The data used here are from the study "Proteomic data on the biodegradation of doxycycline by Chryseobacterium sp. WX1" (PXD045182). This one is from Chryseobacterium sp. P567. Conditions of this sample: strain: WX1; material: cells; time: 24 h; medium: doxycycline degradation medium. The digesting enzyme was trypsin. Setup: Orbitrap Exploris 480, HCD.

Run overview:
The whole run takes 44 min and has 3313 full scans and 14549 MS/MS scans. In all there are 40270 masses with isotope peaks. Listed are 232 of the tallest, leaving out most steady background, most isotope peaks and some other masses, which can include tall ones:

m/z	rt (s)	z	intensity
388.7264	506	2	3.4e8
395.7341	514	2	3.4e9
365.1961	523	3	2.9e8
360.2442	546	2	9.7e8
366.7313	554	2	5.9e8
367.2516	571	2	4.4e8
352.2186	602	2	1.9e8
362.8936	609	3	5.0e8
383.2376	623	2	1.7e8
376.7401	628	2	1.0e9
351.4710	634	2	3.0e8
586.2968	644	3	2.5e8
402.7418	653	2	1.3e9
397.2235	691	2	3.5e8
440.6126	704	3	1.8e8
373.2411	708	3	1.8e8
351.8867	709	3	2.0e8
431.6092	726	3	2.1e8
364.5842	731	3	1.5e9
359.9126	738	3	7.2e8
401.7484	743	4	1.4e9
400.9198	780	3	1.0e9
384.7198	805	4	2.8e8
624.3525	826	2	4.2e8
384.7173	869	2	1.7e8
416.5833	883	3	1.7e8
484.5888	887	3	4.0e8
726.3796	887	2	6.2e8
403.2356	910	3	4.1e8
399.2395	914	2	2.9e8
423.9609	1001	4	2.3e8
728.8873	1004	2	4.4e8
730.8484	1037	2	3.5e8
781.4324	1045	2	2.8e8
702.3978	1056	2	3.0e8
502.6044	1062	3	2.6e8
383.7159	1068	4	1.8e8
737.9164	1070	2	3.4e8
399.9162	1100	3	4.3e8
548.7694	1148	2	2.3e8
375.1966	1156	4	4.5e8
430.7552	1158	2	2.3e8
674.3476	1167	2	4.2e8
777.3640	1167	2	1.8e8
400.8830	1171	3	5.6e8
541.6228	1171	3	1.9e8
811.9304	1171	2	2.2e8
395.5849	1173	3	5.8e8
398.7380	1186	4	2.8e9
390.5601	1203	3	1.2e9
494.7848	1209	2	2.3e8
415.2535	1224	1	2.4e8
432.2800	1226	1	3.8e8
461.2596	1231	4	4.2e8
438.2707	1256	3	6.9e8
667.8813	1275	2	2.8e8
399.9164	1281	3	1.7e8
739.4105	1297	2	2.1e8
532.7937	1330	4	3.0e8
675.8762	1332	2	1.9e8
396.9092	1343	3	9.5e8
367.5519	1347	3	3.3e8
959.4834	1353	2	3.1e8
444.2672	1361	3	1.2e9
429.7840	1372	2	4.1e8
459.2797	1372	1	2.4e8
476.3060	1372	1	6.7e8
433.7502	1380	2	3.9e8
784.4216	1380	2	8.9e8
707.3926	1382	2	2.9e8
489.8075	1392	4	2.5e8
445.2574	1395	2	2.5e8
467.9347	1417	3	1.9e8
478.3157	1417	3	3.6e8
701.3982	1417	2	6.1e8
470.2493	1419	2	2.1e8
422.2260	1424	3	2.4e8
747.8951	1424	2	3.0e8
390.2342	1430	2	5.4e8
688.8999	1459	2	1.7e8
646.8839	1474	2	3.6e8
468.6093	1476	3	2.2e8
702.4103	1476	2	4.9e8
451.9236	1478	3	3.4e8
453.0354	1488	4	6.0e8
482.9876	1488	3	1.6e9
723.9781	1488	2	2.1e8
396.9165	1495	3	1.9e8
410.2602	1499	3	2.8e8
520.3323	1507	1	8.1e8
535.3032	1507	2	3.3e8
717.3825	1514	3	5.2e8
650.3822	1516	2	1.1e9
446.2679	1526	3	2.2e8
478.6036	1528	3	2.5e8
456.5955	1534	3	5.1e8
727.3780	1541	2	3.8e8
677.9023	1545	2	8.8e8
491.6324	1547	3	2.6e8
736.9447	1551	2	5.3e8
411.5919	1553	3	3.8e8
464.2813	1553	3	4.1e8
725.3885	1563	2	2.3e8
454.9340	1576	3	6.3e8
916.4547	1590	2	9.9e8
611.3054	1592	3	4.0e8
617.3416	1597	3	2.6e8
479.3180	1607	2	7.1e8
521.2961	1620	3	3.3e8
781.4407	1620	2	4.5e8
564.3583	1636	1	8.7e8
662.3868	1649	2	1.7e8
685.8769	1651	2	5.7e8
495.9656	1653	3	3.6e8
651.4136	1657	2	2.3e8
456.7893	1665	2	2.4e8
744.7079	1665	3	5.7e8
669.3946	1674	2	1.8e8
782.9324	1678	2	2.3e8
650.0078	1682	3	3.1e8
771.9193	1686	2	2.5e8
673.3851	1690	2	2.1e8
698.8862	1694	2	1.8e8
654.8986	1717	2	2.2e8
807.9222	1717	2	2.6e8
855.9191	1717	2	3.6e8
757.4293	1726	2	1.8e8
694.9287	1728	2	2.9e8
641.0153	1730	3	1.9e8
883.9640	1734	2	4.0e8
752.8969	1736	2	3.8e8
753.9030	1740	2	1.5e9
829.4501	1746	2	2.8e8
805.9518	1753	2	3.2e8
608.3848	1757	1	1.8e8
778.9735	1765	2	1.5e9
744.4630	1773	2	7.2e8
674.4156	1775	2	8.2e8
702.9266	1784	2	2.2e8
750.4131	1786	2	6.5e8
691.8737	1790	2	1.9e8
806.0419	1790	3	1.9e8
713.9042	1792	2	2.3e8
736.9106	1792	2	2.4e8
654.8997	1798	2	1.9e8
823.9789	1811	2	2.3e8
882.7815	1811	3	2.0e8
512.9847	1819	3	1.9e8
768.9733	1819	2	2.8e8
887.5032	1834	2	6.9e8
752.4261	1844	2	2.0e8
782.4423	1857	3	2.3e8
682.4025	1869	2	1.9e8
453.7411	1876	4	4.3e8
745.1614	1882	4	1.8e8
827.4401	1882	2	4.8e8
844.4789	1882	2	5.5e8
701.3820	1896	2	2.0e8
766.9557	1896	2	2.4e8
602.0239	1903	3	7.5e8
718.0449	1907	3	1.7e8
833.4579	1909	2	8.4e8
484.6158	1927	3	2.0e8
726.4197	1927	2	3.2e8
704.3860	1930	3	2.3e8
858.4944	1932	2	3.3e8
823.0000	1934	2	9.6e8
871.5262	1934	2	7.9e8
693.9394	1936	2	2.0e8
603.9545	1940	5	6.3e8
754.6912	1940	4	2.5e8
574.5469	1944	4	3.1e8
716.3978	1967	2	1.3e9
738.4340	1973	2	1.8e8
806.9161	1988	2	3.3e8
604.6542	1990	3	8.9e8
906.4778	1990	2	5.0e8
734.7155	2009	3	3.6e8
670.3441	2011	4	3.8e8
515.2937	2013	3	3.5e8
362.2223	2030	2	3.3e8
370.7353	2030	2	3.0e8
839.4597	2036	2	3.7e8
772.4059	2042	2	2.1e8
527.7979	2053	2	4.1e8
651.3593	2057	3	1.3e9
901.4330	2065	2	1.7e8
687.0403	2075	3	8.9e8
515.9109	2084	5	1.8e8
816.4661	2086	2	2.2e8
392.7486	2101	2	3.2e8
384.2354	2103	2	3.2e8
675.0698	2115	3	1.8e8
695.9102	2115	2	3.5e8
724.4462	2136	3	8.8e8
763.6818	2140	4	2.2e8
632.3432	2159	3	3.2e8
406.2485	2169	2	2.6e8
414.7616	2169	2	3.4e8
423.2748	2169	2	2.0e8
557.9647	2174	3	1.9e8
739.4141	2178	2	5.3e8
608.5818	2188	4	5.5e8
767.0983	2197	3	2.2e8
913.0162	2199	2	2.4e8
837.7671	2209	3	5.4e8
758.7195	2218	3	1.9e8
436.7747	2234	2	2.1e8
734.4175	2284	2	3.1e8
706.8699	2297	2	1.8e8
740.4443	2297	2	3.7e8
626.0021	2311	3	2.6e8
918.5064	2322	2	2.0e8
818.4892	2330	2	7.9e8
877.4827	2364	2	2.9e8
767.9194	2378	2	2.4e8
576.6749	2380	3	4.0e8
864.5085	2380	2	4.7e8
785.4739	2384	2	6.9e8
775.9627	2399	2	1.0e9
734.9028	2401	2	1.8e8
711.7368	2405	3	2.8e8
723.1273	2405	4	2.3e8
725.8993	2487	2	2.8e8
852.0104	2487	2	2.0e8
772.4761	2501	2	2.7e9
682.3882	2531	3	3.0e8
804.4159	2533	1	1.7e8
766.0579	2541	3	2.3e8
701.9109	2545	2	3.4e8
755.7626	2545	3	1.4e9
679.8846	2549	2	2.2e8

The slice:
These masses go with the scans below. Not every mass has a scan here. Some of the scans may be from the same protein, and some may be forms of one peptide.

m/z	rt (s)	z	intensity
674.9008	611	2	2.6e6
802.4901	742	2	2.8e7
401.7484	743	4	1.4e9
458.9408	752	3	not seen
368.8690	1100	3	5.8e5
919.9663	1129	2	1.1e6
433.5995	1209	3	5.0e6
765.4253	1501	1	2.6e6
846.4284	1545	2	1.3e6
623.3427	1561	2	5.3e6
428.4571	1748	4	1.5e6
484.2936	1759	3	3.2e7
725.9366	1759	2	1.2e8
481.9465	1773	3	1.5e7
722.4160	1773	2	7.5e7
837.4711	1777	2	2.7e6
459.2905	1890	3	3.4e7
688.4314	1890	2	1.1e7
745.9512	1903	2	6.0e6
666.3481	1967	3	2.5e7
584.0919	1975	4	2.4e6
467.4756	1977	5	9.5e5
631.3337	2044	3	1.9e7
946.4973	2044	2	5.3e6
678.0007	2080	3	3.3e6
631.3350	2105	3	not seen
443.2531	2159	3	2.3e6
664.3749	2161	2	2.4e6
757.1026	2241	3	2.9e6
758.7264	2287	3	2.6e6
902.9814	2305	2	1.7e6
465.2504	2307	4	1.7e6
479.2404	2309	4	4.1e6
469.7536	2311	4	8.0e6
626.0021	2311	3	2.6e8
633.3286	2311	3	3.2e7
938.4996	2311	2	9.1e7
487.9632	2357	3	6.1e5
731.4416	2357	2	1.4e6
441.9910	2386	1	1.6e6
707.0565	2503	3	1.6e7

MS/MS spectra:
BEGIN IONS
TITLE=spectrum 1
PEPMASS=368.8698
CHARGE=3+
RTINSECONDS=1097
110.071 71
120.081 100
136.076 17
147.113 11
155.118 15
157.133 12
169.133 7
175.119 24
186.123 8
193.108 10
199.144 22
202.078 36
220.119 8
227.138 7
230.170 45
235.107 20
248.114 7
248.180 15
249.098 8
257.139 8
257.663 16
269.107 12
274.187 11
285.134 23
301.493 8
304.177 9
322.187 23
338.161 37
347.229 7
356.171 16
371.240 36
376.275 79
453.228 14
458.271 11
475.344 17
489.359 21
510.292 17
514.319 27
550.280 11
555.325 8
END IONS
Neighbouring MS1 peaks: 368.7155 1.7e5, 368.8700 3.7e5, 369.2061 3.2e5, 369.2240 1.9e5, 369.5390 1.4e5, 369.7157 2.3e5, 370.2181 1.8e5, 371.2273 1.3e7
Possible peptides:
- ALHMPPSPVR, 0.99
From: Pyridoxal phosphate-dependent aminotransferase (EG352_11195, A0AAD0YW12, Chryseobacterium indologenes)
Matched peaks: 110.07 = H immonium, 157.13 = a2, 175.12 = y1, 186.12 = y3++, 274.19 = y2, 304.18 = b3-H2O, 322.19 = b3, 371.24 = y3, 453.23 = b4, 458.27 = y4, 550.28 = b5, 555.33 = y5

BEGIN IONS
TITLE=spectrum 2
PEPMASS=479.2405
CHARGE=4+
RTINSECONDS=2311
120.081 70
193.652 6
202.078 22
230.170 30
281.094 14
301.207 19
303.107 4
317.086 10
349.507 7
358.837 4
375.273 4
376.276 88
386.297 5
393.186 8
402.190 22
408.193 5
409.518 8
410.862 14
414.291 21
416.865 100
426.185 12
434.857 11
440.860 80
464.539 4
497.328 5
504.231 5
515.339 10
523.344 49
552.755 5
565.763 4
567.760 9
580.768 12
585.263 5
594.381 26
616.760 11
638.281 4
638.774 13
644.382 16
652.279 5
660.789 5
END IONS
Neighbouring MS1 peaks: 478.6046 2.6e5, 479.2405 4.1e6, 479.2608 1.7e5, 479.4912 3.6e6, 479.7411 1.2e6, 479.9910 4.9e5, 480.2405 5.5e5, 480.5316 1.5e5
Possible peptides:
- (+229.16)-AITETFGSMDAFK(+229.16) with a calcium ion in place of two protons (+37.947 Da); the site is not settled, 0.90
From: Superoxide dismutase (EU348_12600, A0A411DNS1, Chryseobacterium indologenes)
Matched peaks: 120.08 = F immonium, 230.17 = tag ion, 301.21 = b1, 376.28 = y1, 386.30 = a2, 414.29 = b2, 497.33 = b3-H2O, 515.34 = b3, 523.34 = y2, 585.26 = y8++, 594.38 = y3, 644.38 = b4

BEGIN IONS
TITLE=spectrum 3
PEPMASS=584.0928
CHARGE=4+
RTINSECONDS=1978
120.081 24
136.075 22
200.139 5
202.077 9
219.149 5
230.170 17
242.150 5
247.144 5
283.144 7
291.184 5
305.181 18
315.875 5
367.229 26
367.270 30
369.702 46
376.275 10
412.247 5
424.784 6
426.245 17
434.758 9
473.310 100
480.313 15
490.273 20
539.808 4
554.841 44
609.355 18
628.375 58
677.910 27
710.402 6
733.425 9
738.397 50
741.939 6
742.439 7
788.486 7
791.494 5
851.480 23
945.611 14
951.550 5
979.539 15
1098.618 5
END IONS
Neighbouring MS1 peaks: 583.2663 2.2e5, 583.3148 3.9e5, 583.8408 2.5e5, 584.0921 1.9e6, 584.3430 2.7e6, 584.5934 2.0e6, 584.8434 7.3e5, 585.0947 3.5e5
Possible peptides:
- (+229.16)-HIEELQVFYPDK(+229.16)K(+229.16), 0.99
From: Cobalamin-binding protein (EU348_16345, A0A411DQQ1, Chryseobacterium indologenes)
Matched peaks: 120.08 = F immonium, 136.08 = Y immonium, 219.15 = internal-VF-CO, 230.17 = tag ion, 242.15 = internal-LQ, 247.14 = internal-VF, 305.18 = b3++, 315.88 = y4+++, 367.23 = b1, 367.27 = y2++, 369.70 = b4++, 376.28 = y1, 424.78 = y3++, 426.25 = b5++, 473.31 = y4++, 480.31 = b2, 490.27 = b6++, 539.81 = b7++, 554.84 = y5++, 609.36 = b3, 628.38 = y6++, 677.91 = y7++, 710.40 = a4, 733.43 = y8-NH3++, 738.40 = b4, 741.94 = y8++, 742.44 = y8++ M+1, 851.48 = b5, 945.61 = y4, 951.55 = a6, 979.54 = b6

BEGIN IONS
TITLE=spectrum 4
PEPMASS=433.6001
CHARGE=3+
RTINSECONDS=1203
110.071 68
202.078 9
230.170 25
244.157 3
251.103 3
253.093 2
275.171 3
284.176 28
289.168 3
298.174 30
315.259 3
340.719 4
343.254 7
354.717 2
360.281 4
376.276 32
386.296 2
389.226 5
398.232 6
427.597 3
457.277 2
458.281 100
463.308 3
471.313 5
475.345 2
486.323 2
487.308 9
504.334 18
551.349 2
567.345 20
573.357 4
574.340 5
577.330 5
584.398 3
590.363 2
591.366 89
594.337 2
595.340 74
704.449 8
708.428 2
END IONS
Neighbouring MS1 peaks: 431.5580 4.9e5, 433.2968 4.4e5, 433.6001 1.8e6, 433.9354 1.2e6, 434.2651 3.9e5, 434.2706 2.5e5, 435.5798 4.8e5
Possible peptides:
- (+229.16)-LDHISQK(+229.16), 0.99
From: Leucyl aminopeptidase family protein (EU348_07515, A0A411DL26, Chryseobacterium indologenes)
Matched peaks: 110.07 = H immonium, 230.17 = tag ion, 244.16 = y2-NH3++, 253.09 = internal-DH, 289.17 = b3-H2O++, 298.17 = b3++, 315.26 = a1, 343.25 = b1, 354.72 = b4++, 376.28 = y1, 389.23 = b5-H2O++, 398.23 = b5++, 427.60 = precursor-H2O+++, 458.28 = b2, 486.32 = y2-H2O, 487.31 = y2-NH3, 504.33 = y2, 567.35 = a3, 573.36 = y3-H2O, 574.34 = y3-NH3, 577.33 = b3-H2O, 591.37 = y3, 595.34 = b3, 704.45 = y4, 708.43 = b4

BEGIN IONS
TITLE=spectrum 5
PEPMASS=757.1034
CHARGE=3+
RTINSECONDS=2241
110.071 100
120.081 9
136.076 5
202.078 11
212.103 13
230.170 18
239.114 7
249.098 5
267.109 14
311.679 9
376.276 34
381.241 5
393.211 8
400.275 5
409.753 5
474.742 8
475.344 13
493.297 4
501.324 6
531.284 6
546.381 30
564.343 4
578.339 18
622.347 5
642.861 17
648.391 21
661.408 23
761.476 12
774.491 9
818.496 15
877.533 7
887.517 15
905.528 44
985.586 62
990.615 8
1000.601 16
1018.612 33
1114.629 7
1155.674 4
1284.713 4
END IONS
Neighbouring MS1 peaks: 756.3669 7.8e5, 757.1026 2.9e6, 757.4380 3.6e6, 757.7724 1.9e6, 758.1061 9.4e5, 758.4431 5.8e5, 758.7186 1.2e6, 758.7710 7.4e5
Possible peptides:
- (+229.16)-GITFIGSIHEPNIDAVK(+229.16), 0.99
From: Glycosyltransferase (EU348_01745, A0A411DHW8, Chryseobacterium indologenes)
Matched peaks: 110.07 = H immonium, 120.08 = F immonium, 212.10 = internal-PN, 230.17 = tag ion, 239.11 = internal-HE-CO, 249.10 = internal-HE-H2O, 267.11 = internal-HE, 376.28 = y1, 400.28 = b2, 475.34 = y2, 493.30 = y7++, 501.32 = b3, 546.38 = y3, 578.34 = b9++, 642.86 = b10++, 648.39 = b4, 661.41 = y4, 761.48 = b5, 774.49 = y5, 818.50 = b6, 877.53 = a7, 887.52 = b7-H2O, 905.53 = b7, 985.59 = y7, 990.62 = a8, 1000.60 = b8-H2O, 1018.61 = b8, 1114.63 = y8, 1155.67 = b9, 1284.71 = b10

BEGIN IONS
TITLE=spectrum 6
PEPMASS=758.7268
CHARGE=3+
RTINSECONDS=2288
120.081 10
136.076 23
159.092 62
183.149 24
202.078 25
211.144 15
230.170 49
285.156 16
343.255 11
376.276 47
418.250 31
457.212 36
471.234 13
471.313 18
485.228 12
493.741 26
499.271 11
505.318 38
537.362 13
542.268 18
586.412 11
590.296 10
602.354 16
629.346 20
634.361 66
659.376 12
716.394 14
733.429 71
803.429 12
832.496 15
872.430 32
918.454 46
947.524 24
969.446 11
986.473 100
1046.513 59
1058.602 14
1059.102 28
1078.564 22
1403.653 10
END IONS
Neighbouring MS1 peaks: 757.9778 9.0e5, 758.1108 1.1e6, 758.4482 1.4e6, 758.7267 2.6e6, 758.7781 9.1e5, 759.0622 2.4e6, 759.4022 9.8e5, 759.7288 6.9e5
Possible peptides:
- (+229.16)-STPNQDNPLMDVVEEK(+229.16), 0.99
From: Superoxide dismutase (EU348_12600, A0A411DNS1, Chryseobacterium indologenes)
Matched peaks: 183.15 = internal-PL-CO, 211.14 = internal-PL, 230.17 = tag ion, 376.28 = y1, 418.25 = b2, 457.21 = internal-PLMD, 505.32 = y2, 629.35 = b4, 634.36 = y3, 733.43 = y4, 832.50 = y5, 872.43 = b6, 947.52 = y6, 969.45 = b7-NH3, 986.47 = b7, 1078.56 = y7

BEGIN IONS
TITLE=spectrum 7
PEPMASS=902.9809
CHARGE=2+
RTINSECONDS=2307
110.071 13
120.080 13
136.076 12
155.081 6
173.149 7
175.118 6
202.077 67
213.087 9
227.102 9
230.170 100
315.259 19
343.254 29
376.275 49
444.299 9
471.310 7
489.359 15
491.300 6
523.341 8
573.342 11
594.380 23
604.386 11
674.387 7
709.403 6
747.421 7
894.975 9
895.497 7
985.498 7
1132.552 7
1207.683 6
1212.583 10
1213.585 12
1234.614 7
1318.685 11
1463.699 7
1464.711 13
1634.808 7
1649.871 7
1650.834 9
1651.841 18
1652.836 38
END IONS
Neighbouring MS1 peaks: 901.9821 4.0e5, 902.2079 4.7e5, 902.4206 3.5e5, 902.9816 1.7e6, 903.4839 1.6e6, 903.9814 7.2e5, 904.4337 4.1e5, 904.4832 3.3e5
Compared with scan 2, the neutral mass is about 108.99 Da lighter. Shared peaks include that scan's y1, y2 and y3.
Possible peptides:
- (+229.16)-ITETFGSMDAFK(+229.16), 0.99
From: Superoxide dismutase (EU348_12600, A0A411DNS1, Chryseobacterium indologenes)
Matched peaks: 120.08 = F immonium, 230.17 = tag ion, 315.26 = a1, 343.25 = b1, 376.28 = y1, 444.30 = b2, 523.34 = y2, 573.34 = b3, 594.38 = y3, 674.39 = b4, 709.40 = y4

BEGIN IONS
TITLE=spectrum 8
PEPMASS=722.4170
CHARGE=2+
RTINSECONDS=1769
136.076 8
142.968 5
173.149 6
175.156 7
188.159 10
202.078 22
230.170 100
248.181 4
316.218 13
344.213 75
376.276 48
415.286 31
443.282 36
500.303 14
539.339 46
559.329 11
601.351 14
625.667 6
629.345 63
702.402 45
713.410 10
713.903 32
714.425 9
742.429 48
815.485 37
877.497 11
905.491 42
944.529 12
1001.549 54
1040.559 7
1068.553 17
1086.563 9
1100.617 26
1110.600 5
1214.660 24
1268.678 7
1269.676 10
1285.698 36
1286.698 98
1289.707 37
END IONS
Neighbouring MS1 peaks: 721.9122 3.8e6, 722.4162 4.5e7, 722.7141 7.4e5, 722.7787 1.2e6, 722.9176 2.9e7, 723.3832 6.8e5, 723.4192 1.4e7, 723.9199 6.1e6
Possible peptides:
- (+229.16)-NVGELYYK(+229.16), 0.99
From: DUF4836 family protein (EU348_18380, A0A411DRQ7, Chryseobacterium indologenes)
Matched peaks: 136.08 = Y immonium, 230.17 = tag ion, 316.22 = a1, 344.21 = b1, 376.28 = y1, 415.29 = a2, 443.28 = b2, 500.30 = b3, 539.34 = y2, 601.35 = a4, 629.35 = b4, 702.40 = y3, 713.41 = precursor-H2O++, 713.90 = precursor-NH3++, 742.43 = b5, 815.49 = y4, 877.50 = a6, 905.49 = b6, 944.53 = y5, 1001.55 = y6, 1040.56 = a7, 1068.55 = b7, 1100.62 = y7

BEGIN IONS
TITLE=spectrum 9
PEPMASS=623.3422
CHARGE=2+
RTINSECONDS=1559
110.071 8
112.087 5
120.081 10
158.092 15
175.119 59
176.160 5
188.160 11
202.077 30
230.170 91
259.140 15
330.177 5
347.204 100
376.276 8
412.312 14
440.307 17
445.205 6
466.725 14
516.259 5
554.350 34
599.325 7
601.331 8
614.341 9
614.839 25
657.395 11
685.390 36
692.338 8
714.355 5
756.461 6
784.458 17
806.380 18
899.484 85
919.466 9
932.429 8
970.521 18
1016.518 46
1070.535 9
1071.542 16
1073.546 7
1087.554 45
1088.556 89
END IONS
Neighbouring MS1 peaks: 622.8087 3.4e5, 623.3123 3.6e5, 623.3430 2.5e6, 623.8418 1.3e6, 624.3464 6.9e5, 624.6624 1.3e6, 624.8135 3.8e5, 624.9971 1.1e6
Possible peptides:
- (+229.16)-PINMVDATR, 0.99
From: LTA synthase family protein (EU348_05520, A0A411DK09, Chryseobacterium indologenes)
Matched peaks: 112.09 = R-NH3 immonium, 158.09 = y1-NH3, 175.12 = y1, 230.17 = tag ion, 259.14 = y2-NH3, 330.18 = y3-NH3, 347.20 = y3, 412.31 = a2, 440.31 = b2, 445.21 = y4-NH3, 554.35 = b3, 614.34 = precursor-H2O++, 657.40 = a4, 685.39 = b4, 692.34 = y6, 756.46 = a5, 784.46 = b5, 806.38 = y7, 899.48 = b6, 919.47 = y8, 970.52 = b7

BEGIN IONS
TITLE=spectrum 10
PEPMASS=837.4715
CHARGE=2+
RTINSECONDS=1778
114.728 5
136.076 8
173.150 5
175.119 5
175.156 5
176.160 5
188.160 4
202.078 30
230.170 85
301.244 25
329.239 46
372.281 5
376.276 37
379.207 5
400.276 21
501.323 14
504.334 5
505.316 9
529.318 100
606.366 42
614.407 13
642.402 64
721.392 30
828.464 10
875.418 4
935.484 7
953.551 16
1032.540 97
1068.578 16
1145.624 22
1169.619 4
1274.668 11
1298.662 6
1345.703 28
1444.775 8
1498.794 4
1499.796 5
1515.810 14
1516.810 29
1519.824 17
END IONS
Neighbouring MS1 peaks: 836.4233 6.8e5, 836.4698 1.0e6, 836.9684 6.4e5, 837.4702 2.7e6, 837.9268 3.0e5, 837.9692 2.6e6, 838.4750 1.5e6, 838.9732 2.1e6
Possible peptides:
- (+229.16)-VAELPVDDTEK(+229.16), 0.99
From: Pyridoxal phosphate-dependent aminotransferase (EG352_11195, A0AAD0YW12, Chryseobacterium indologenes)
Matched peaks: 230.17 = tag ion, 301.24 = a1, 329.24 = b1, 372.28 = a2, 376.28 = y1, 400.28 = b2, 501.32 = a3, 505.32 = y2, 529.32 = b3, 606.37 = y3, 614.41 = a4, 642.40 = b4, 721.39 = y4, 828.46 = precursor-H2O++, 935.48 = y6, 953.55 = b7, 1032.54 = y7, 1068.58 = b8, 1145.62 = y8, 1169.62 = b9, 1274.67 = y9, 1298.66 = b10, 1345.70 = y10

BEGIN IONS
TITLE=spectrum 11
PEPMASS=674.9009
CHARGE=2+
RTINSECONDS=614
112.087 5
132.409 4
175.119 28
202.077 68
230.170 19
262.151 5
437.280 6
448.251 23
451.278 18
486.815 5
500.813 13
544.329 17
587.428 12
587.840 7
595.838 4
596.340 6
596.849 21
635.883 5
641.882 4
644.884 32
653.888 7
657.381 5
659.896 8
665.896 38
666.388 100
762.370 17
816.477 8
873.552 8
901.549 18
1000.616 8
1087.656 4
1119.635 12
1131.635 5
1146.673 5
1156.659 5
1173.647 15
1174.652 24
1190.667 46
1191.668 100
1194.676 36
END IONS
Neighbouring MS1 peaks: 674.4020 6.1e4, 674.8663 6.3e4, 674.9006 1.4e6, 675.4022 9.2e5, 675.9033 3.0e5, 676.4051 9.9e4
Possible peptides:
- (+229.16)-K(+229.16)GQEVSSR, 0.95
From: DUF4836 family protein (EU348_18380, A0A411DRQ7, Chryseobacterium indologenes)
Matched peaks: 112.09 = R-NH3 immonium, 175.12 = y1, 230.17 = tag ion, 262.15 = y2, 448.25 = y4, 451.28 = b4++, 500.81 = b5++, 544.33 = b6++, 587.43 = b1, 587.84 = b7++, 665.90 = precursor-H2O++, 666.39 = precursor-NH3++, 762.37 = y7, 873.55 = a4, 901.55 = b4, 1000.62 = b5, 1087.66 = b6

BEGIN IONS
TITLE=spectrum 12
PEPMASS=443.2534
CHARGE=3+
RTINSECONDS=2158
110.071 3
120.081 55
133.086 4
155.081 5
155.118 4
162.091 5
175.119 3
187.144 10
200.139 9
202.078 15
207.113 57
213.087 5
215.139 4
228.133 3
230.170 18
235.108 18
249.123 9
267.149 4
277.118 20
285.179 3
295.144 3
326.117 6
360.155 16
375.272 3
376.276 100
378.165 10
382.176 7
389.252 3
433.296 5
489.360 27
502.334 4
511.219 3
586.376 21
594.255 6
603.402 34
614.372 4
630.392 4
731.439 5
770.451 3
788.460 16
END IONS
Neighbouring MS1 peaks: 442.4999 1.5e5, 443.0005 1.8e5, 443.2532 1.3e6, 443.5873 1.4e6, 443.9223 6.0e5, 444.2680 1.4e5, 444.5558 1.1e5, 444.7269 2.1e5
Possible peptides:
- SFFETINIK(+229.16), 0.99
From: Dipeptidase PepE (pepE, A0A4U8VTY3, Chryseobacterium indologenes)
Matched peaks: 120.08 = F immonium, 187.14 = internal-TI-CO, 200.14 = internal-IN-CO, 207.11 = a2, 215.14 = internal-TI, 228.13 = internal-IN, 230.17 = tag ion, 235.11 = b2, 249.12 = internal-FE-CO, 267.15 = internal-FF-CO, 277.12 = internal-FE, 295.14 = internal-FF, 360.16 = internal-FET-H2O, 376.28 = y1, 378.17 = internal-FET, 382.18 = b3, 489.36 = y2, 511.22 = b4, 586.38 = y3-NH3, 594.26 = b5-H2O, 603.40 = y3

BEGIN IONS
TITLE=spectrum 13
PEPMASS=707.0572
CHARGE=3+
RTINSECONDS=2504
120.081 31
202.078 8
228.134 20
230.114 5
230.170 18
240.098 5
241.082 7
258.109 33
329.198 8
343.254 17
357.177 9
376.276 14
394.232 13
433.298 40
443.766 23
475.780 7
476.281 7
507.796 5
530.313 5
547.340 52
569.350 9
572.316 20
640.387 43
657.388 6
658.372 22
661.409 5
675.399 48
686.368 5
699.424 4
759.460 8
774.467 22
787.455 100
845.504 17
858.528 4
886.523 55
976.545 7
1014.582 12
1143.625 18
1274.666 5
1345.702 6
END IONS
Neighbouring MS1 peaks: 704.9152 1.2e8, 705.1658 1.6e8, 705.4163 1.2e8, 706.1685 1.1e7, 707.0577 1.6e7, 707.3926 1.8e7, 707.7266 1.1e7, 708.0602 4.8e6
Possible peptides:
- (+229.16)-LPEAFVQEMAVQNGK(+229.16), 0.99
From: Protein translocase subunit SecY (secY, A0A1Z3W7D4, Chryseobacterium indologenes)
Matched peaks: 120.08 = F immonium, 228.13 = internal-VQ, 230.11 = internal-QE-CO, 230.17 = tag ion, 240.10 = internal-QE-H2O, 258.11 = internal-QE, 343.25 = b1, 357.18 = internal-VQE, 376.28 = y1, 433.30 = y2, 530.31 = y3-NH3, 547.34 = y3, 569.35 = b3, 640.39 = b4, 657.39 = y4-H2O, 658.37 = y4-NH3, 675.40 = y4, 759.46 = a5, 774.47 = y5, 787.46 = b5, 845.50 = y6, 858.53 = a6, 886.52 = b6, 976.55 = y7, 1014.58 = b7, 1143.63 = b8, 1274.67 = b9, 1345.70 = b10

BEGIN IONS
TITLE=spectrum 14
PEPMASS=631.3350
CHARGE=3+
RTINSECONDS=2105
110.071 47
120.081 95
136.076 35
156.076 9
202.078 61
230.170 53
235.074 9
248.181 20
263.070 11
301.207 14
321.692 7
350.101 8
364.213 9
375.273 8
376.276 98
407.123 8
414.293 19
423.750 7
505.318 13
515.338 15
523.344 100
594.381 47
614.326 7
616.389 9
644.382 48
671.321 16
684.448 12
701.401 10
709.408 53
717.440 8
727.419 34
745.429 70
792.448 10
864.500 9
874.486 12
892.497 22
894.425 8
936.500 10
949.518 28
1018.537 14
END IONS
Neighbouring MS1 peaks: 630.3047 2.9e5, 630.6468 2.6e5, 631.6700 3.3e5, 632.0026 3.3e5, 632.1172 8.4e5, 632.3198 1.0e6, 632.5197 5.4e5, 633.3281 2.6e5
Compared with scan 2, the neutral mass is about 21.95 Da lighter. Recurring here: scan 2's b1, b2, b3, b4, y1, y2 and y3.
Possible peptides:
- (+229.16)-AITETFGSM(+15.99)DAFK(+229.16), 0.99
From: Superoxide dismutase (EU348_12600, A0A411DNS1, Chryseobacterium indologenes)
Matched peaks: 120.08 = F immonium, 230.17 = tag ion, 235.07 = internal-SM(+15.99), 263.07 = internal-M(+15.99)D, 301.21 = b1, 350.10 = internal-SM(+15.99)D, 376.28 = y1, 407.12 = internal-GSM(+15.99)D, 414.29 = b2, 515.34 = b3, 523.34 = y2, 594.38 = y3, 616.39 = a4, 644.38 = b4, 709.41 = y4, 727.42 = b5-H2O, 745.43 = b5, 792.45 = y5-CH4SO, 864.50 = a6, 874.49 = b6-H2O, 892.50 = b6, 936.50 = y7-CH4SO, 949.52 = b7, 1018.54 = b8-H2O

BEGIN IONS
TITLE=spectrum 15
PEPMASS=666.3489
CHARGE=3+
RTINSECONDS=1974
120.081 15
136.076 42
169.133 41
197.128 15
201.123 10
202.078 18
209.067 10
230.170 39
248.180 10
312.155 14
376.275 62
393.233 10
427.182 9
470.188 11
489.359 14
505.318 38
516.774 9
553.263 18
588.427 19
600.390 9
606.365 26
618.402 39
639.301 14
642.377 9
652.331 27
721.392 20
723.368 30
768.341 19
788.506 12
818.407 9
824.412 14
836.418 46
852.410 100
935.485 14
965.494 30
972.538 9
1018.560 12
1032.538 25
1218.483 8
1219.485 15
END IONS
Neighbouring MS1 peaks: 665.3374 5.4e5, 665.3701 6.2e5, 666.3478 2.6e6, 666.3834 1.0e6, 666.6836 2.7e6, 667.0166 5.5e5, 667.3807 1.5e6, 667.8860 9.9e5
Relative to scan 10, the neutral mass is about 323.10 Da heavier. The peaks in common include that scan's y1, y2, y3, y4, y6 and y7. Moved by the same mass: scan 10's b1 to 652.33 (b3 here), b2 to 723.37 (b4 here), b3 to 852.41 (b5 here), b4 to 965.49 (b6 here).
Possible peptides:
- (+229.16)-YC(+57.02)VAELPVDDTEK(+229.16), 0.99
From: Pyridoxal phosphate-dependent aminotransferase (EG352_11195, A0AAD0YW12, Chryseobacterium indologenes)
Matched peaks: 136.08 = Y immonium, 169.13 = internal-PV-CO, 197.13 = internal-PV, 230.17 = tag ion, 312.16 = internal-PVD, 376.28 = y1, 393.23 = b1, 427.18 = internal-PVDD, 505.32 = y2, 516.77 = y7++, 553.26 = b2, 606.37 = y3, 652.33 = b3, 721.39 = y4, 723.37 = b4, 818.41 = y5-H2O, 824.41 = a5, 836.42 = y5, 852.41 = b5, 935.49 = y6, 965.49 = b6, 1032.54 = y7

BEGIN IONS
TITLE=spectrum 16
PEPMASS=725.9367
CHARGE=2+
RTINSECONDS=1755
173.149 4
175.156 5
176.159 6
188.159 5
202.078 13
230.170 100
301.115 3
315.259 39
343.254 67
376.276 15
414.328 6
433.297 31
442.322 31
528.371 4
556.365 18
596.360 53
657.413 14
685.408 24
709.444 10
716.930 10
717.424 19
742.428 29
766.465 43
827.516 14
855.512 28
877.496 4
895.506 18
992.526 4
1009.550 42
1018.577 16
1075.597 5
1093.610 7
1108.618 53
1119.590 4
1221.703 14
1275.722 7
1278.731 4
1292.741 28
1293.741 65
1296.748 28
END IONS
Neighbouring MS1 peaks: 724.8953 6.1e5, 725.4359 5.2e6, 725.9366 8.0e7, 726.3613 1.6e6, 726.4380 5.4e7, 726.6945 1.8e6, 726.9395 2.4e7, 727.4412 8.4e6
Possible peptides:
- (+229.16)-IVNEGIYGK(+229.16), 0.99
From: DUF4836 family protein (EU348_18380, A0A411DRQ7, Chryseobacterium indologenes)
Matched peaks: 230.17 = tag ion, 301.12 = internal-NEG, 315.26 = a1, 343.25 = b1, 376.28 = y1, 414.33 = a2, 433.30 = y2, 442.32 = b2, 528.37 = a3, 556.37 = b3, 596.36 = y3, 657.41 = a4, 685.41 = b4, 709.44 = y4, 716.93 = precursor-H2O++, 717.42 = precursor-NH3++, 742.43 = b5, 766.47 = y5, 827.52 = a6, 855.51 = b6, 877.50 = y6-H2O, 895.51 = y6, 992.53 = y7-NH3, 1009.55 = y7, 1018.58 = b7, 1075.60 = b8, 1108.62 = y8

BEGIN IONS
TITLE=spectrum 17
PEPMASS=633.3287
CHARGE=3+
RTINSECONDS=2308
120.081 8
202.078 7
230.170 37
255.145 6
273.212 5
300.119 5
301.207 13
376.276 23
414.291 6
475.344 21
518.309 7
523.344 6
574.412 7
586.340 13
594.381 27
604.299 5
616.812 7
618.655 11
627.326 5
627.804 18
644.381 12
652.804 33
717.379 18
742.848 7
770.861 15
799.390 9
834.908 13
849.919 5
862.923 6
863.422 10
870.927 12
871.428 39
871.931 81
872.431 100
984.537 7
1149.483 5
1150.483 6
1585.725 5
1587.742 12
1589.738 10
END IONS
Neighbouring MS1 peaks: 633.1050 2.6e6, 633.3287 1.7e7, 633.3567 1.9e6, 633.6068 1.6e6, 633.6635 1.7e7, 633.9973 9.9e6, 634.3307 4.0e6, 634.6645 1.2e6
Relative to scan 14, the neutral mass is about 5.98 Da heavier. Shared peaks include scan 14's b1, b2, b4, y1, y2 and y3.
Possible peptides:
- (+229.16)-AITETFGSMDAFK(+229.16) and a sodium ion in place of a proton (+21.982 Da), position not fixed by the fragments, 0.90
From: Superoxide dismutase (EU348_12600, A0A411DNS1, Chryseobacterium indologenes)
Matched peaks: 120.08 = F immonium, 230.17 = tag ion, 273.21 = a1, 301.21 = b1, 376.28 = y1, 414.29 = b2, 523.34 = y2, 594.38 = y3, 627.33 = precursor-H2O+++, 627.80 = y9++, 644.38 = b4, 742.85 = y11++, 799.39 = y12++

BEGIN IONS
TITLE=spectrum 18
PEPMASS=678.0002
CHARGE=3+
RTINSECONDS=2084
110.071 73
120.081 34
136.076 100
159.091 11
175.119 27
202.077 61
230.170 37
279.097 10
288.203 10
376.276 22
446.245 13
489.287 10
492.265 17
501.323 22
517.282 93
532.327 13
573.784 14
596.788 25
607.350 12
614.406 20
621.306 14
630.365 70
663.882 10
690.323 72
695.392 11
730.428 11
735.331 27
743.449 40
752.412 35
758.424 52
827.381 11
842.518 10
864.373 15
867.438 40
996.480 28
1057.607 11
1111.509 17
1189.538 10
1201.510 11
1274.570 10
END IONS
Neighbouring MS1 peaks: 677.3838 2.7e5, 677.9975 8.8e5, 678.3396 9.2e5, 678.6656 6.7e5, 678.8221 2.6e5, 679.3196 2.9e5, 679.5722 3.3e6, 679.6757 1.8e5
Possible peptides:
- (+229.16)-ESALQYDEN(+0.98)GYMILR, 0.99
From: Phytanoyl-CoA dioxygenase (EU348_21645, A0A411DTK6, Chryseobacterium indologenes)
Matched peaks: 136.08 = Y immonium, 175.12 = y1, 230.17 = tag ion, 279.10 = internal-YD, 288.20 = y2, 446.25 = b2, 489.29 = a3, 517.28 = b3, 532.33 = y4, 630.37 = b4, 695.39 = y5, 730.43 = a5, 752.41 = y6, 758.42 = b5, 867.44 = y7, 996.48 = y8, 1111.51 = y9, 1274.57 = y10

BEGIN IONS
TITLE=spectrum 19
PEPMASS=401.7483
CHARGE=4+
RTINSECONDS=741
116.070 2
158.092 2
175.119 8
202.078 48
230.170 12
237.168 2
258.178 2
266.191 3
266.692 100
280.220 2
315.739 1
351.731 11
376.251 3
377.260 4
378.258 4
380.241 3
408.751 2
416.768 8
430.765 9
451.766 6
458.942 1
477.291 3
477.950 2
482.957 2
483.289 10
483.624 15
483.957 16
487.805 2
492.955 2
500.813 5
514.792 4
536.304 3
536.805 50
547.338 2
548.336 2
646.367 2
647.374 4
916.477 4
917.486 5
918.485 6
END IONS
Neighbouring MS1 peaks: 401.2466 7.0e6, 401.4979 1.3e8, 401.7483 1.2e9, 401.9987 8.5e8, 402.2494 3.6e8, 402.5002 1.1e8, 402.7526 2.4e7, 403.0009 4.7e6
Possible peptides:
- (+229.16)-K(+229.16)DGTPDK(+229.16)R, 0.95
From: Uncharacterized protein (EU348_17480, A0A411DRC1, Chryseobacterium indologenes)
Matched peaks: 158.09 = y1-NH3, 175.12 = y1, 230.17 = tag ion, 258.18 = y2-NH3++, 266.69 = y2++, 351.73 = b2++, 380.24 = b3++, 430.77 = b4++, 451.77 = y6++, 477.29 = b7+++, 536.81 = b6++

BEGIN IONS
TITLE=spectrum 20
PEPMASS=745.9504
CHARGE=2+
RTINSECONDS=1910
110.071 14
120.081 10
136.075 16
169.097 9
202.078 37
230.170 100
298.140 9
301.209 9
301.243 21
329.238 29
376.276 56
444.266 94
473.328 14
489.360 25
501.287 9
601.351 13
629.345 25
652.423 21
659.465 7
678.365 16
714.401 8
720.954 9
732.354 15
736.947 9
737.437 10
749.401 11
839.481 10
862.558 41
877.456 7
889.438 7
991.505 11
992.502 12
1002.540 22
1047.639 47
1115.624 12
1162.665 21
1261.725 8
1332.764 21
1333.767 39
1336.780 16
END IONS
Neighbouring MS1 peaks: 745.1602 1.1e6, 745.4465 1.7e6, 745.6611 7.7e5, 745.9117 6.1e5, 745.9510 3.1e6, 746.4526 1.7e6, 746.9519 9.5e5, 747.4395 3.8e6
Possible peptides:
- (+229.16)-VN(+0.98)GQPLYIK(+229.16), 0.99
From: Beta-mannosidase B (EU348_08780, A0A411DLM6, Chryseobacterium indologenes)
Matched peaks: 136.08 = Y immonium, 230.17 = tag ion, 301.24 = a1, 329.24 = b1, 376.28 = y1, 444.27 = b2, 489.36 = y2, 501.29 = b3, 601.35 = a4, 629.35 = b4, 652.42 = y3, 736.95 = precursor-H2O++, 737.44 = precursor-NH3++, 839.48 = b6, 862.56 = y5, 1002.54 = b7, 1047.64 = y7, 1115.62 = b8, 1162.67 = y8

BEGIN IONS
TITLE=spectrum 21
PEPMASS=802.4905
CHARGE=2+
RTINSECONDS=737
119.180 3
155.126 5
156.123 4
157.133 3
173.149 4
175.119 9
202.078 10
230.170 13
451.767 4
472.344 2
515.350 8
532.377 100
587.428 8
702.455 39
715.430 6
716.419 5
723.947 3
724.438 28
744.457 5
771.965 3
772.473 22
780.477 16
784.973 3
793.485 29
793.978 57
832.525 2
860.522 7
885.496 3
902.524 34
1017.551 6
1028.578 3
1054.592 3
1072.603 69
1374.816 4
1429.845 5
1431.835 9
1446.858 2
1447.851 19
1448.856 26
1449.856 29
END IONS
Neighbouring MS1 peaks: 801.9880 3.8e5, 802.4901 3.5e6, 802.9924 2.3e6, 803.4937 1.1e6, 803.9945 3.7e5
Possible peptides:
- (+229.16)-K(+229.16)DGTPDK(+229.16)R, 0.95
From: Uncharacterized protein (EU348_17480, A0A411DRC1, Chryseobacterium indologenes)
Matched peaks: 175.12 = y1, 230.17 = tag ion, 451.77 = y6++, 515.35 = y2-NH3, 532.38 = y2, 587.43 = b1, 702.46 = b2, 715.43 = b7++, 744.46 = y4, 793.49 = precursor-H2O++, 793.98 = precursor-NH3++, 832.53 = a4, 860.52 = b4, 885.50 = y6-NH3, 902.52 = y6, 1017.55 = y7, 1054.59 = b6-H2O, 1072.60 = b6

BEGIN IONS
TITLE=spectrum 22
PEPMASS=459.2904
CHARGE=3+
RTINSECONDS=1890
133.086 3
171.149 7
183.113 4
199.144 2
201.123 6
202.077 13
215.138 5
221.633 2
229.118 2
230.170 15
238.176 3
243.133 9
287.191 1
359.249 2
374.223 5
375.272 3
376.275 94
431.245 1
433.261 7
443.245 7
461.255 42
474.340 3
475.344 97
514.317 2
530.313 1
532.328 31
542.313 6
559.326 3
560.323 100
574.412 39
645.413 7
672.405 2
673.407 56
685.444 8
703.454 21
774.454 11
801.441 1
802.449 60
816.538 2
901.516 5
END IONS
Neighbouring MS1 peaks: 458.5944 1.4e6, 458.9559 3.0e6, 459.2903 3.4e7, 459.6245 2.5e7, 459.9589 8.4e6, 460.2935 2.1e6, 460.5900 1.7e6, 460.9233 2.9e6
Possible peptides:
- (+229.16)-GSSVLEVVK(+229.16), 0.99
From: UDP-glucose 4-epimerase (galE, A0A411DM85, Chryseobacterium indologenes)
Matched peaks: 171.15 = internal-VV-CO, 199.14 = internal-VV, 201.12 = internal-EV-CO, 215.14 = internal-LE-CO, 229.12 = internal-EV, 230.17 = tag ion, 238.18 = y2++, 243.13 = internal-LE, 287.19 = b1, 359.25 = y1-NH3, 374.22 = b2, 376.28 = y1, 433.26 = a3, 443.25 = b3-H2O, 461.26 = b3, 475.34 = y2, 532.33 = a4, 542.31 = b4-H2O, 560.32 = b4, 574.41 = y3, 645.41 = a5, 673.41 = b5, 685.44 = y4-H2O, 703.45 = y4, 774.45 = a6, 802.45 = b6, 816.54 = y5, 901.52 = b7

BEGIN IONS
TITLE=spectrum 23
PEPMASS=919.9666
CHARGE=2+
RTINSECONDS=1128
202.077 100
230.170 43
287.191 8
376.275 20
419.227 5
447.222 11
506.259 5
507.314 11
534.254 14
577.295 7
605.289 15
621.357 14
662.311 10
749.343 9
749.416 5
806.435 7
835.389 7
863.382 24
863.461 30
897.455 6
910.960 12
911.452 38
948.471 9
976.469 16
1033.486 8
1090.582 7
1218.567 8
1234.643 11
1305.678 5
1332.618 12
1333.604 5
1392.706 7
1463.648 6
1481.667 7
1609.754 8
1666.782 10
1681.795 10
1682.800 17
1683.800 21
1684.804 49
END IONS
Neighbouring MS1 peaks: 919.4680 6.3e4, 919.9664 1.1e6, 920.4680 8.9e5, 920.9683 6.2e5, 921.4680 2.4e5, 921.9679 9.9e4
Possible peptides:
- (+229.16)-GC(+57.02)SAGSNIGGQNMK(+229.16), 0.99
From: Dipeptidase PepE (pepE, A0A4U8VTY3, Chryseobacterium indologenes)
Matched peaks: 230.17 = tag ion, 287.19 = b1, 376.28 = y1, 419.23 = a2, 447.22 = b2, 506.26 = a3, 507.31 = y2, 534.25 = b3, 577.30 = a4, 605.29 = b4, 621.36 = y3, 662.31 = b5, 749.34 = b6, 749.42 = y4, 806.44 = y5, 835.39 = a7, 863.38 = b7, 863.46 = y6, 910.96 = precursor-H2O++, 911.45 = precursor-NH3++, 948.47 = a8, 976.47 = b8, 1033.49 = b9, 1090.58 = y8, 1218.57 = b11, 1234.64 = y10, 1305.68 = y11, 1332.62 = b12, 1392.71 = y12, 1463.65 = b13

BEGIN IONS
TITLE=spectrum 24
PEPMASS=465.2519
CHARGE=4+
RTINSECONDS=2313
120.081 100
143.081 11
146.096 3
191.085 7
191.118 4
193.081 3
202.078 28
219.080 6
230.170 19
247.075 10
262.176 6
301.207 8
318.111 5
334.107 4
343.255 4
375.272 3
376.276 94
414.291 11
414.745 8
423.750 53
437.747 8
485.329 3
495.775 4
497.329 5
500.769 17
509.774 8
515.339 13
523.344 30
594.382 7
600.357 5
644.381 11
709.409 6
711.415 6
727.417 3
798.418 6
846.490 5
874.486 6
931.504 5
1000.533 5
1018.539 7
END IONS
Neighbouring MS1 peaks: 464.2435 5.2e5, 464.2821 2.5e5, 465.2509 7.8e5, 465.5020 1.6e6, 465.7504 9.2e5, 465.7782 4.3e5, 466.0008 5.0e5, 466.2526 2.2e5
Possible peptides: unassigned

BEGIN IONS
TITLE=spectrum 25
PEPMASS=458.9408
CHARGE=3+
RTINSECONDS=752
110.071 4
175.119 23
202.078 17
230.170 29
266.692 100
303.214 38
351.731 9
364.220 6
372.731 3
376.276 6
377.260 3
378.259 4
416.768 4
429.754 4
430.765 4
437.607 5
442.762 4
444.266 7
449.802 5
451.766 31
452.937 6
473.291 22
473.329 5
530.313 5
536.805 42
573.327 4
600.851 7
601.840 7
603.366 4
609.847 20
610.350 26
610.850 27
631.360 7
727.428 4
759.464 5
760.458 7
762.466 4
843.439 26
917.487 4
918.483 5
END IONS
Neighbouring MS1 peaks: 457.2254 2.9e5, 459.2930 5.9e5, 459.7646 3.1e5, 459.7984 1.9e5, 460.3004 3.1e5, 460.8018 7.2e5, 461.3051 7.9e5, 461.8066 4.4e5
Possible peptides:
- K(+229.16)DGTPDK(+229.16)R, 0.45
- (+229.16)-KDGTPDK(+229.16)R, 0.15
From: Uncharacterized protein (EU348_17480, A0A411DRC1, Chryseobacterium indologenes), if the peptide is right
Matched peaks (best match): 175.12 = y1, 230.17 = tag ion, 266.69 = y2++, 364.22 = y4-NH3++, 372.73 = y4++, 442.76 = y6-H2O++, 451.77 = y6++, 452.94 = precursor-H2O+++, 473.29 = b2, 530.31 = b3, 600.85 = b7++, 603.37 = a4, 631.36 = b4, 727.43 = y4-NH3, 843.44 = b6

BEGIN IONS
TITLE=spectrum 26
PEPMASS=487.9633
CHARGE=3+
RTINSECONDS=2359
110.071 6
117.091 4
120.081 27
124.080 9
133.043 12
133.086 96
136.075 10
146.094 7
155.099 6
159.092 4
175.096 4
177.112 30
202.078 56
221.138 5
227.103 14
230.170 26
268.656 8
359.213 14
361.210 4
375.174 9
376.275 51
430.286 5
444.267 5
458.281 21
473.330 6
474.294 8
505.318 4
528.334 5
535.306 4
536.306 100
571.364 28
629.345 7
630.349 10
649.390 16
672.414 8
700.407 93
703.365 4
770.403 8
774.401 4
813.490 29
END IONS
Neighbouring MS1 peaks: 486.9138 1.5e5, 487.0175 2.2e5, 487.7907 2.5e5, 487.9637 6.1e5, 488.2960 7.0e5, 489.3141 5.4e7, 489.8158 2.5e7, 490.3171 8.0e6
Possible peptides:
- (+229.16)-EVLELIC(+57.02)K(+229.16), 0.99
From: Response regulator transcription factor (EU348_02975, A0A411DIT1, Chryseobacterium indologenes)
Matched peaks: 133.04 = C(cam) immonium, 230.17 = tag ion, 268.66 = y2++, 359.21 = b1, 376.28 = y1, 430.29 = a2, 458.28 = b2, 536.31 = y2, 571.36 = b3, 649.39 = y3, 672.41 = a4, 700.41 = b4, 813.49 = b5

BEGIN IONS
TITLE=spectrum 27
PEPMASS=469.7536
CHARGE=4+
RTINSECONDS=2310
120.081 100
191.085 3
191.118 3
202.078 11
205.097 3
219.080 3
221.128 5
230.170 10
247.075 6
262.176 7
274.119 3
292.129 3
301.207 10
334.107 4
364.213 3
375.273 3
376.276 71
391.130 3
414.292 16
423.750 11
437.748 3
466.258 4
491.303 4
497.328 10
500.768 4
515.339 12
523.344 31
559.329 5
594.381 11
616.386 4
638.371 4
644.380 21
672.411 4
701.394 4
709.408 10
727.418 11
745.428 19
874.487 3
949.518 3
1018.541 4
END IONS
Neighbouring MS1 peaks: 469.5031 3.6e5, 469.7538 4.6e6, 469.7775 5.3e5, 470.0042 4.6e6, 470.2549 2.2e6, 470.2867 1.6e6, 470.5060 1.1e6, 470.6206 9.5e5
Against scan 14, this peptide measures about 16.00 Da lighter. Shared peaks include that scan's b3, b4, b5, b7, y1, y2, y3 and y4.
Possible peptides:
- (+229.16)-AITETFGSMDAFK(+229.16), 0.99
From: Superoxide dismutase (EU348_12600, A0A411DNS1, Chryseobacterium indologenes)
Matched peaks: 120.08 = F immonium, 191.09 = internal-SM-CO, 205.10 = internal-FG, 219.08 = internal-SM, 230.17 = tag ion, 247.08 = internal-MD, 262.18 = y2++, 274.12 = internal-FGS-H2O, 292.13 = internal-FGS, 301.21 = b1, 334.11 = internal-SMD, 376.28 = y1, 391.13 = internal-GSMD, 414.29 = b2, 497.33 = b3-H2O, 515.34 = b3, 523.34 = y2, 594.38 = y3, 616.39 = a4, 644.38 = b4, 709.41 = y4, 727.42 = b5-H2O, 745.43 = b5, 874.49 = b6-H2O, 949.52 = b7, 1018.54 = b8-H2O

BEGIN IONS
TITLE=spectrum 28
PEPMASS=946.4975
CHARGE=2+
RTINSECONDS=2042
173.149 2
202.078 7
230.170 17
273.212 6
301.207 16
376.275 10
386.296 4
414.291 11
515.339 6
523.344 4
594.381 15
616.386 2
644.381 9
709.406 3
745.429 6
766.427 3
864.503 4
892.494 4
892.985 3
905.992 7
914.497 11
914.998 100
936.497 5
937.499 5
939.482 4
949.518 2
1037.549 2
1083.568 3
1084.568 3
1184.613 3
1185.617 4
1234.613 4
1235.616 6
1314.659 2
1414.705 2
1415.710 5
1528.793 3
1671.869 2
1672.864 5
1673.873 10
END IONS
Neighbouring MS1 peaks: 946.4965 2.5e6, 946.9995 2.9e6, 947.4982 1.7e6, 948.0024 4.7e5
Same neutral mass as scan 14, in a different charge state. The peaks in common include that scan's b4, b5, b6, b7, y1, y2, y3 and y4.
Possible peptides:
- (+229.16)-AITETFGSM(+15.99)DAFK(+229.16), 0.99
From: Superoxide dismutase (EU348_12600, A0A411DNS1, Chryseobacterium indologenes)
Matched peaks: 230.17 = tag ion, 273.21 = a1, 301.21 = b1, 376.28 = y1, 386.30 = a2, 414.29 = b2, 515.34 = b3, 523.34 = y2, 594.38 = y3, 616.39 = a4, 644.38 = b4, 709.41 = y4, 745.43 = b5, 864.50 = a6, 892.49 = b6, 914.50 = precursor-CH4SO++, 936.50 = y7-CH4SO, 937.50 = precursor-H2O++, 949.52 = b7, 1083.57 = y8-CH4SO, 1084.57 = y8-CH4SO M+1, 1184.61 = y9-CH4SO, 1185.62 = y9-CH4SO M+1, 1234.61 = b10-CH4SO, 1235.62 = b10-CH4SO M+1, 1414.71 = y11-CH4SO

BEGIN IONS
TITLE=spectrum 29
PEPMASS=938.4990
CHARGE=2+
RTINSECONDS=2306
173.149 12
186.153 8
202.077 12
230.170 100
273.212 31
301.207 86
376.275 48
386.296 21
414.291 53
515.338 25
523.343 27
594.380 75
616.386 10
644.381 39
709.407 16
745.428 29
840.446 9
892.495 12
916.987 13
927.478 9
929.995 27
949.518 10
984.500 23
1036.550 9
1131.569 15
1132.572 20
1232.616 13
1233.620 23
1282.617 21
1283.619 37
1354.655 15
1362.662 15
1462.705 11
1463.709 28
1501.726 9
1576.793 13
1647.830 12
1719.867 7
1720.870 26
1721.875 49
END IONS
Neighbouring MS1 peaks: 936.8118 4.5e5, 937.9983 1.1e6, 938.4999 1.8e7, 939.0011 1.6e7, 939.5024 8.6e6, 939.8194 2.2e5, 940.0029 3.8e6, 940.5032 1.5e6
Same neutral mass as scan 27, at another charge and at about the same time. Recurring here: that scan's b3, b4, b5, b7, y1, y2, y3 and y4.
Possible peptides:
- (+229.16)-AITETFGSMDAFK(+229.16), 0.99
From: Superoxide dismutase (EU348_12600, A0A411DNS1, Chryseobacterium indologenes)
Matched peaks: 230.17 = tag ion, 273.21 = a1, 301.21 = b1, 376.28 = y1, 386.30 = a2, 414.29 = b2, 515.34 = b3, 523.34 = y2, 594.38 = y3, 616.39 = a4, 644.38 = b4, 709.41 = y4, 745.43 = b5, 840.45 = y5, 892.50 = b6, 927.48 = y6, 949.52 = b7, 984.50 = y7, 1036.55 = b8, 1131.57 = y8, 1132.57 = y8 M+1, 1232.62 = y9, 1282.62 = b10, 1462.71 = y11

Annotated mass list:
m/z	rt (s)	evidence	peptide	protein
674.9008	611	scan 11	(+229.16)-K(+229.16)GQEVSSR	DUF4836 family protein (A0A411DRQ7)
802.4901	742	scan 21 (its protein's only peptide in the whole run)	(+229.16)-K(+229.16)DGTPDK(+229.16)R	Uncharacterized protein (A0A411DRC1) (rests on one peptide)
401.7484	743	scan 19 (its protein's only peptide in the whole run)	(+229.16)-K(+229.16)DGTPDK(+229.16)R	Uncharacterized protein (A0A411DRC1) (rests on one peptide)
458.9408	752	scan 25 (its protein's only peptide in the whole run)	K(+229.16)DGTPDK(+229.16)R (only a guess)	Uncharacterized protein (A0A411DRC1), if the peptide is right (rests on one peptide)
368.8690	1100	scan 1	ALHMPPSPVR	Pyridoxal phosphate-dependent aminotransferase (A0AAD0YW12)
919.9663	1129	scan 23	(+229.16)-GC(+57.02)SAGSNIGGQNMK(+229.16)	pepE
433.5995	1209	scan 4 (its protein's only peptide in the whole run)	(+229.16)-LDHISQK(+229.16)	Leucyl aminopeptidase family protein (A0A411DL26) (rests on one peptide)
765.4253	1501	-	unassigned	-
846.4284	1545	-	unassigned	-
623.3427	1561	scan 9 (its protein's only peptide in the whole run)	(+229.16)-PINMVDATR	LTA synthase family protein (A0A411DK09) (rests on one peptide)
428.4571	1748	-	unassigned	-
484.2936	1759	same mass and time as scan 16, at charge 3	(+229.16)-IVNEGIYGK(+229.16)	DUF4836 family protein (A0A411DRQ7)
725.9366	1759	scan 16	(+229.16)-IVNEGIYGK(+229.16)	DUF4836 family protein (A0A411DRQ7)
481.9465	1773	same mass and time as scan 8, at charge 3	(+229.16)-NVGELYYK(+229.16)	DUF4836 family protein (A0A411DRQ7)
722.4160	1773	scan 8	(+229.16)-NVGELYYK(+229.16)	DUF4836 family protein (A0A411DRQ7)
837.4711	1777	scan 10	(+229.16)-VAELPVDDTEK(+229.16)	Pyridoxal phosphate-dependent aminotransferase (A0AAD0YW12)
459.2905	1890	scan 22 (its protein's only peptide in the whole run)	(+229.16)-GSSVLEVVK(+229.16)	galE (rests on one peptide)
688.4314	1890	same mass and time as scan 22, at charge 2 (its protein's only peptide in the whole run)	(+229.16)-GSSVLEVVK(+229.16)	galE (rests on one peptide)
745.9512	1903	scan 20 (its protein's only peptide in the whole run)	(+229.16)-VN(+0.98)GQPLYIK(+229.16)	Beta-mannosidase B (A0A411DLM6) (rests on one peptide)
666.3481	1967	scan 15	(+229.16)-YC(+57.02)VAELPVDDTEK(+229.16)	Pyridoxal phosphate-dependent aminotransferase (A0AAD0YW12)
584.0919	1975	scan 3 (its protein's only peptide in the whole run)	(+229.16)-HIEELQVFYPDK(+229.16)K(+229.16)	Cobalamin-binding protein (A0A411DQQ1) (rests on one peptide)
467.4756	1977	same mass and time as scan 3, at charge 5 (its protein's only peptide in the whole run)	(+229.16)-HIEELQVFYPDK(+229.16)K(+229.16)	Cobalamin-binding protein (A0A411DQQ1) (rests on one peptide)
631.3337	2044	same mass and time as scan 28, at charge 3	(+229.16)-AITETFGSM(+15.99)DAFK(+229.16)	Superoxide dismutase (A0A411DNS1)
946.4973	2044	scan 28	(+229.16)-AITETFGSM(+15.99)DAFK(+229.16)	Superoxide dismutase (A0A411DNS1)
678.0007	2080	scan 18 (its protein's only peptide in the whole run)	(+229.16)-ESALQYDEN(+0.98)GYMILR	Phytanoyl-CoA dioxygenase (A0A411DTK6) (rests on one peptide)
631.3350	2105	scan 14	(+229.16)-AITETFGSM(+15.99)DAFK(+229.16)	Superoxide dismutase (A0A411DNS1)
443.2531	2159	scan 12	SFFETINIK(+229.16)	pepE
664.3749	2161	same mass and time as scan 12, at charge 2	SFFETINIK(+229.16)	pepE
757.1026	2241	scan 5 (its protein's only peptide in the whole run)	(+229.16)-GITFIGSIHEPNIDAVK(+229.16)	Glycosyltransferase (A0A411DHW8) (rests on one peptide)
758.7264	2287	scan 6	(+229.16)-STPNQDNPLMDVVEEK(+229.16)	Superoxide dismutase (A0A411DNS1)
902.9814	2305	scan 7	(+229.16)-ITETFGSMDAFK(+229.16)	Superoxide dismutase (A0A411DNS1)
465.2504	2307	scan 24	unassigned	-
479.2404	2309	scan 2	(+229.16)-AITETFGSMDAFK(+229.16) and a calcium ion in place of two protons (+37.947 Da), position not fixed by the fragments	Superoxide dismutase (A0A411DNS1)
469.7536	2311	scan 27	(+229.16)-AITETFGSMDAFK(+229.16)	Superoxide dismutase (A0A411DNS1)
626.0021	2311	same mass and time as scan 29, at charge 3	(+229.16)-AITETFGSMDAFK(+229.16)	Superoxide dismutase (A0A411DNS1)
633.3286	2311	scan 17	(+229.16)-AITETFGSMDAFK(+229.16) and a sodium ion in place of a proton (+21.982 Da), position not fixed by the fragments	Superoxide dismutase (A0A411DNS1)
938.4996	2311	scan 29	(+229.16)-AITETFGSMDAFK(+229.16)	Superoxide dismutase (A0A411DNS1)
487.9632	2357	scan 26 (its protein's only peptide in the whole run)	(+229.16)-EVLELIC(+57.02)K(+229.16)	Response regulator transcription factor (A0A411DIT1) (rests on one peptide)
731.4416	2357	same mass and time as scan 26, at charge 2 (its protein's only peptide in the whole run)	(+229.16)-EVLELIC(+57.02)K(+229.16)	Response regulator transcription factor (A0A411DIT1) (rests on one peptide)
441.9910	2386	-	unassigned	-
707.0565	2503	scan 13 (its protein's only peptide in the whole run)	(+229.16)-LPEAFVQEMAVQNGK(+229.16)	secY (rests on one peptide)

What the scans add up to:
- Scans 1, 10 and 15: 3 peptides of Pyridoxal phosphate-dependent aminotransferase (EG352_11195, A0AAD0YW12, Chryseobacterium indologenes). These scans cover residues 8-17 and 323-335 of its 401 residues.
- Scans 2, 6, 7, 14, 17, 27, 28 and 29: 3 peptides of Superoxide dismutase (EU348_12600, A0A411DNS1, Chryseobacterium indologenes). These scans cover residues 118-130 and 160-175 of its 224 residues.
- Scans 8, 11 and 16: 3 peptides of DUF4836 family protein (EU348_18380, A0A411DRQ7, Chryseobacterium indologenes). These scans cover residues 119-126, 326-334 and 618-625 of its 672 residues.
- Scans 12 and 23: 2 peptides of Dipeptidase PepE (pepE, A0A4U8VTY3, Chryseobacterium indologenes). These scans cover residues 56-64 and 119-132 of its 230 residues.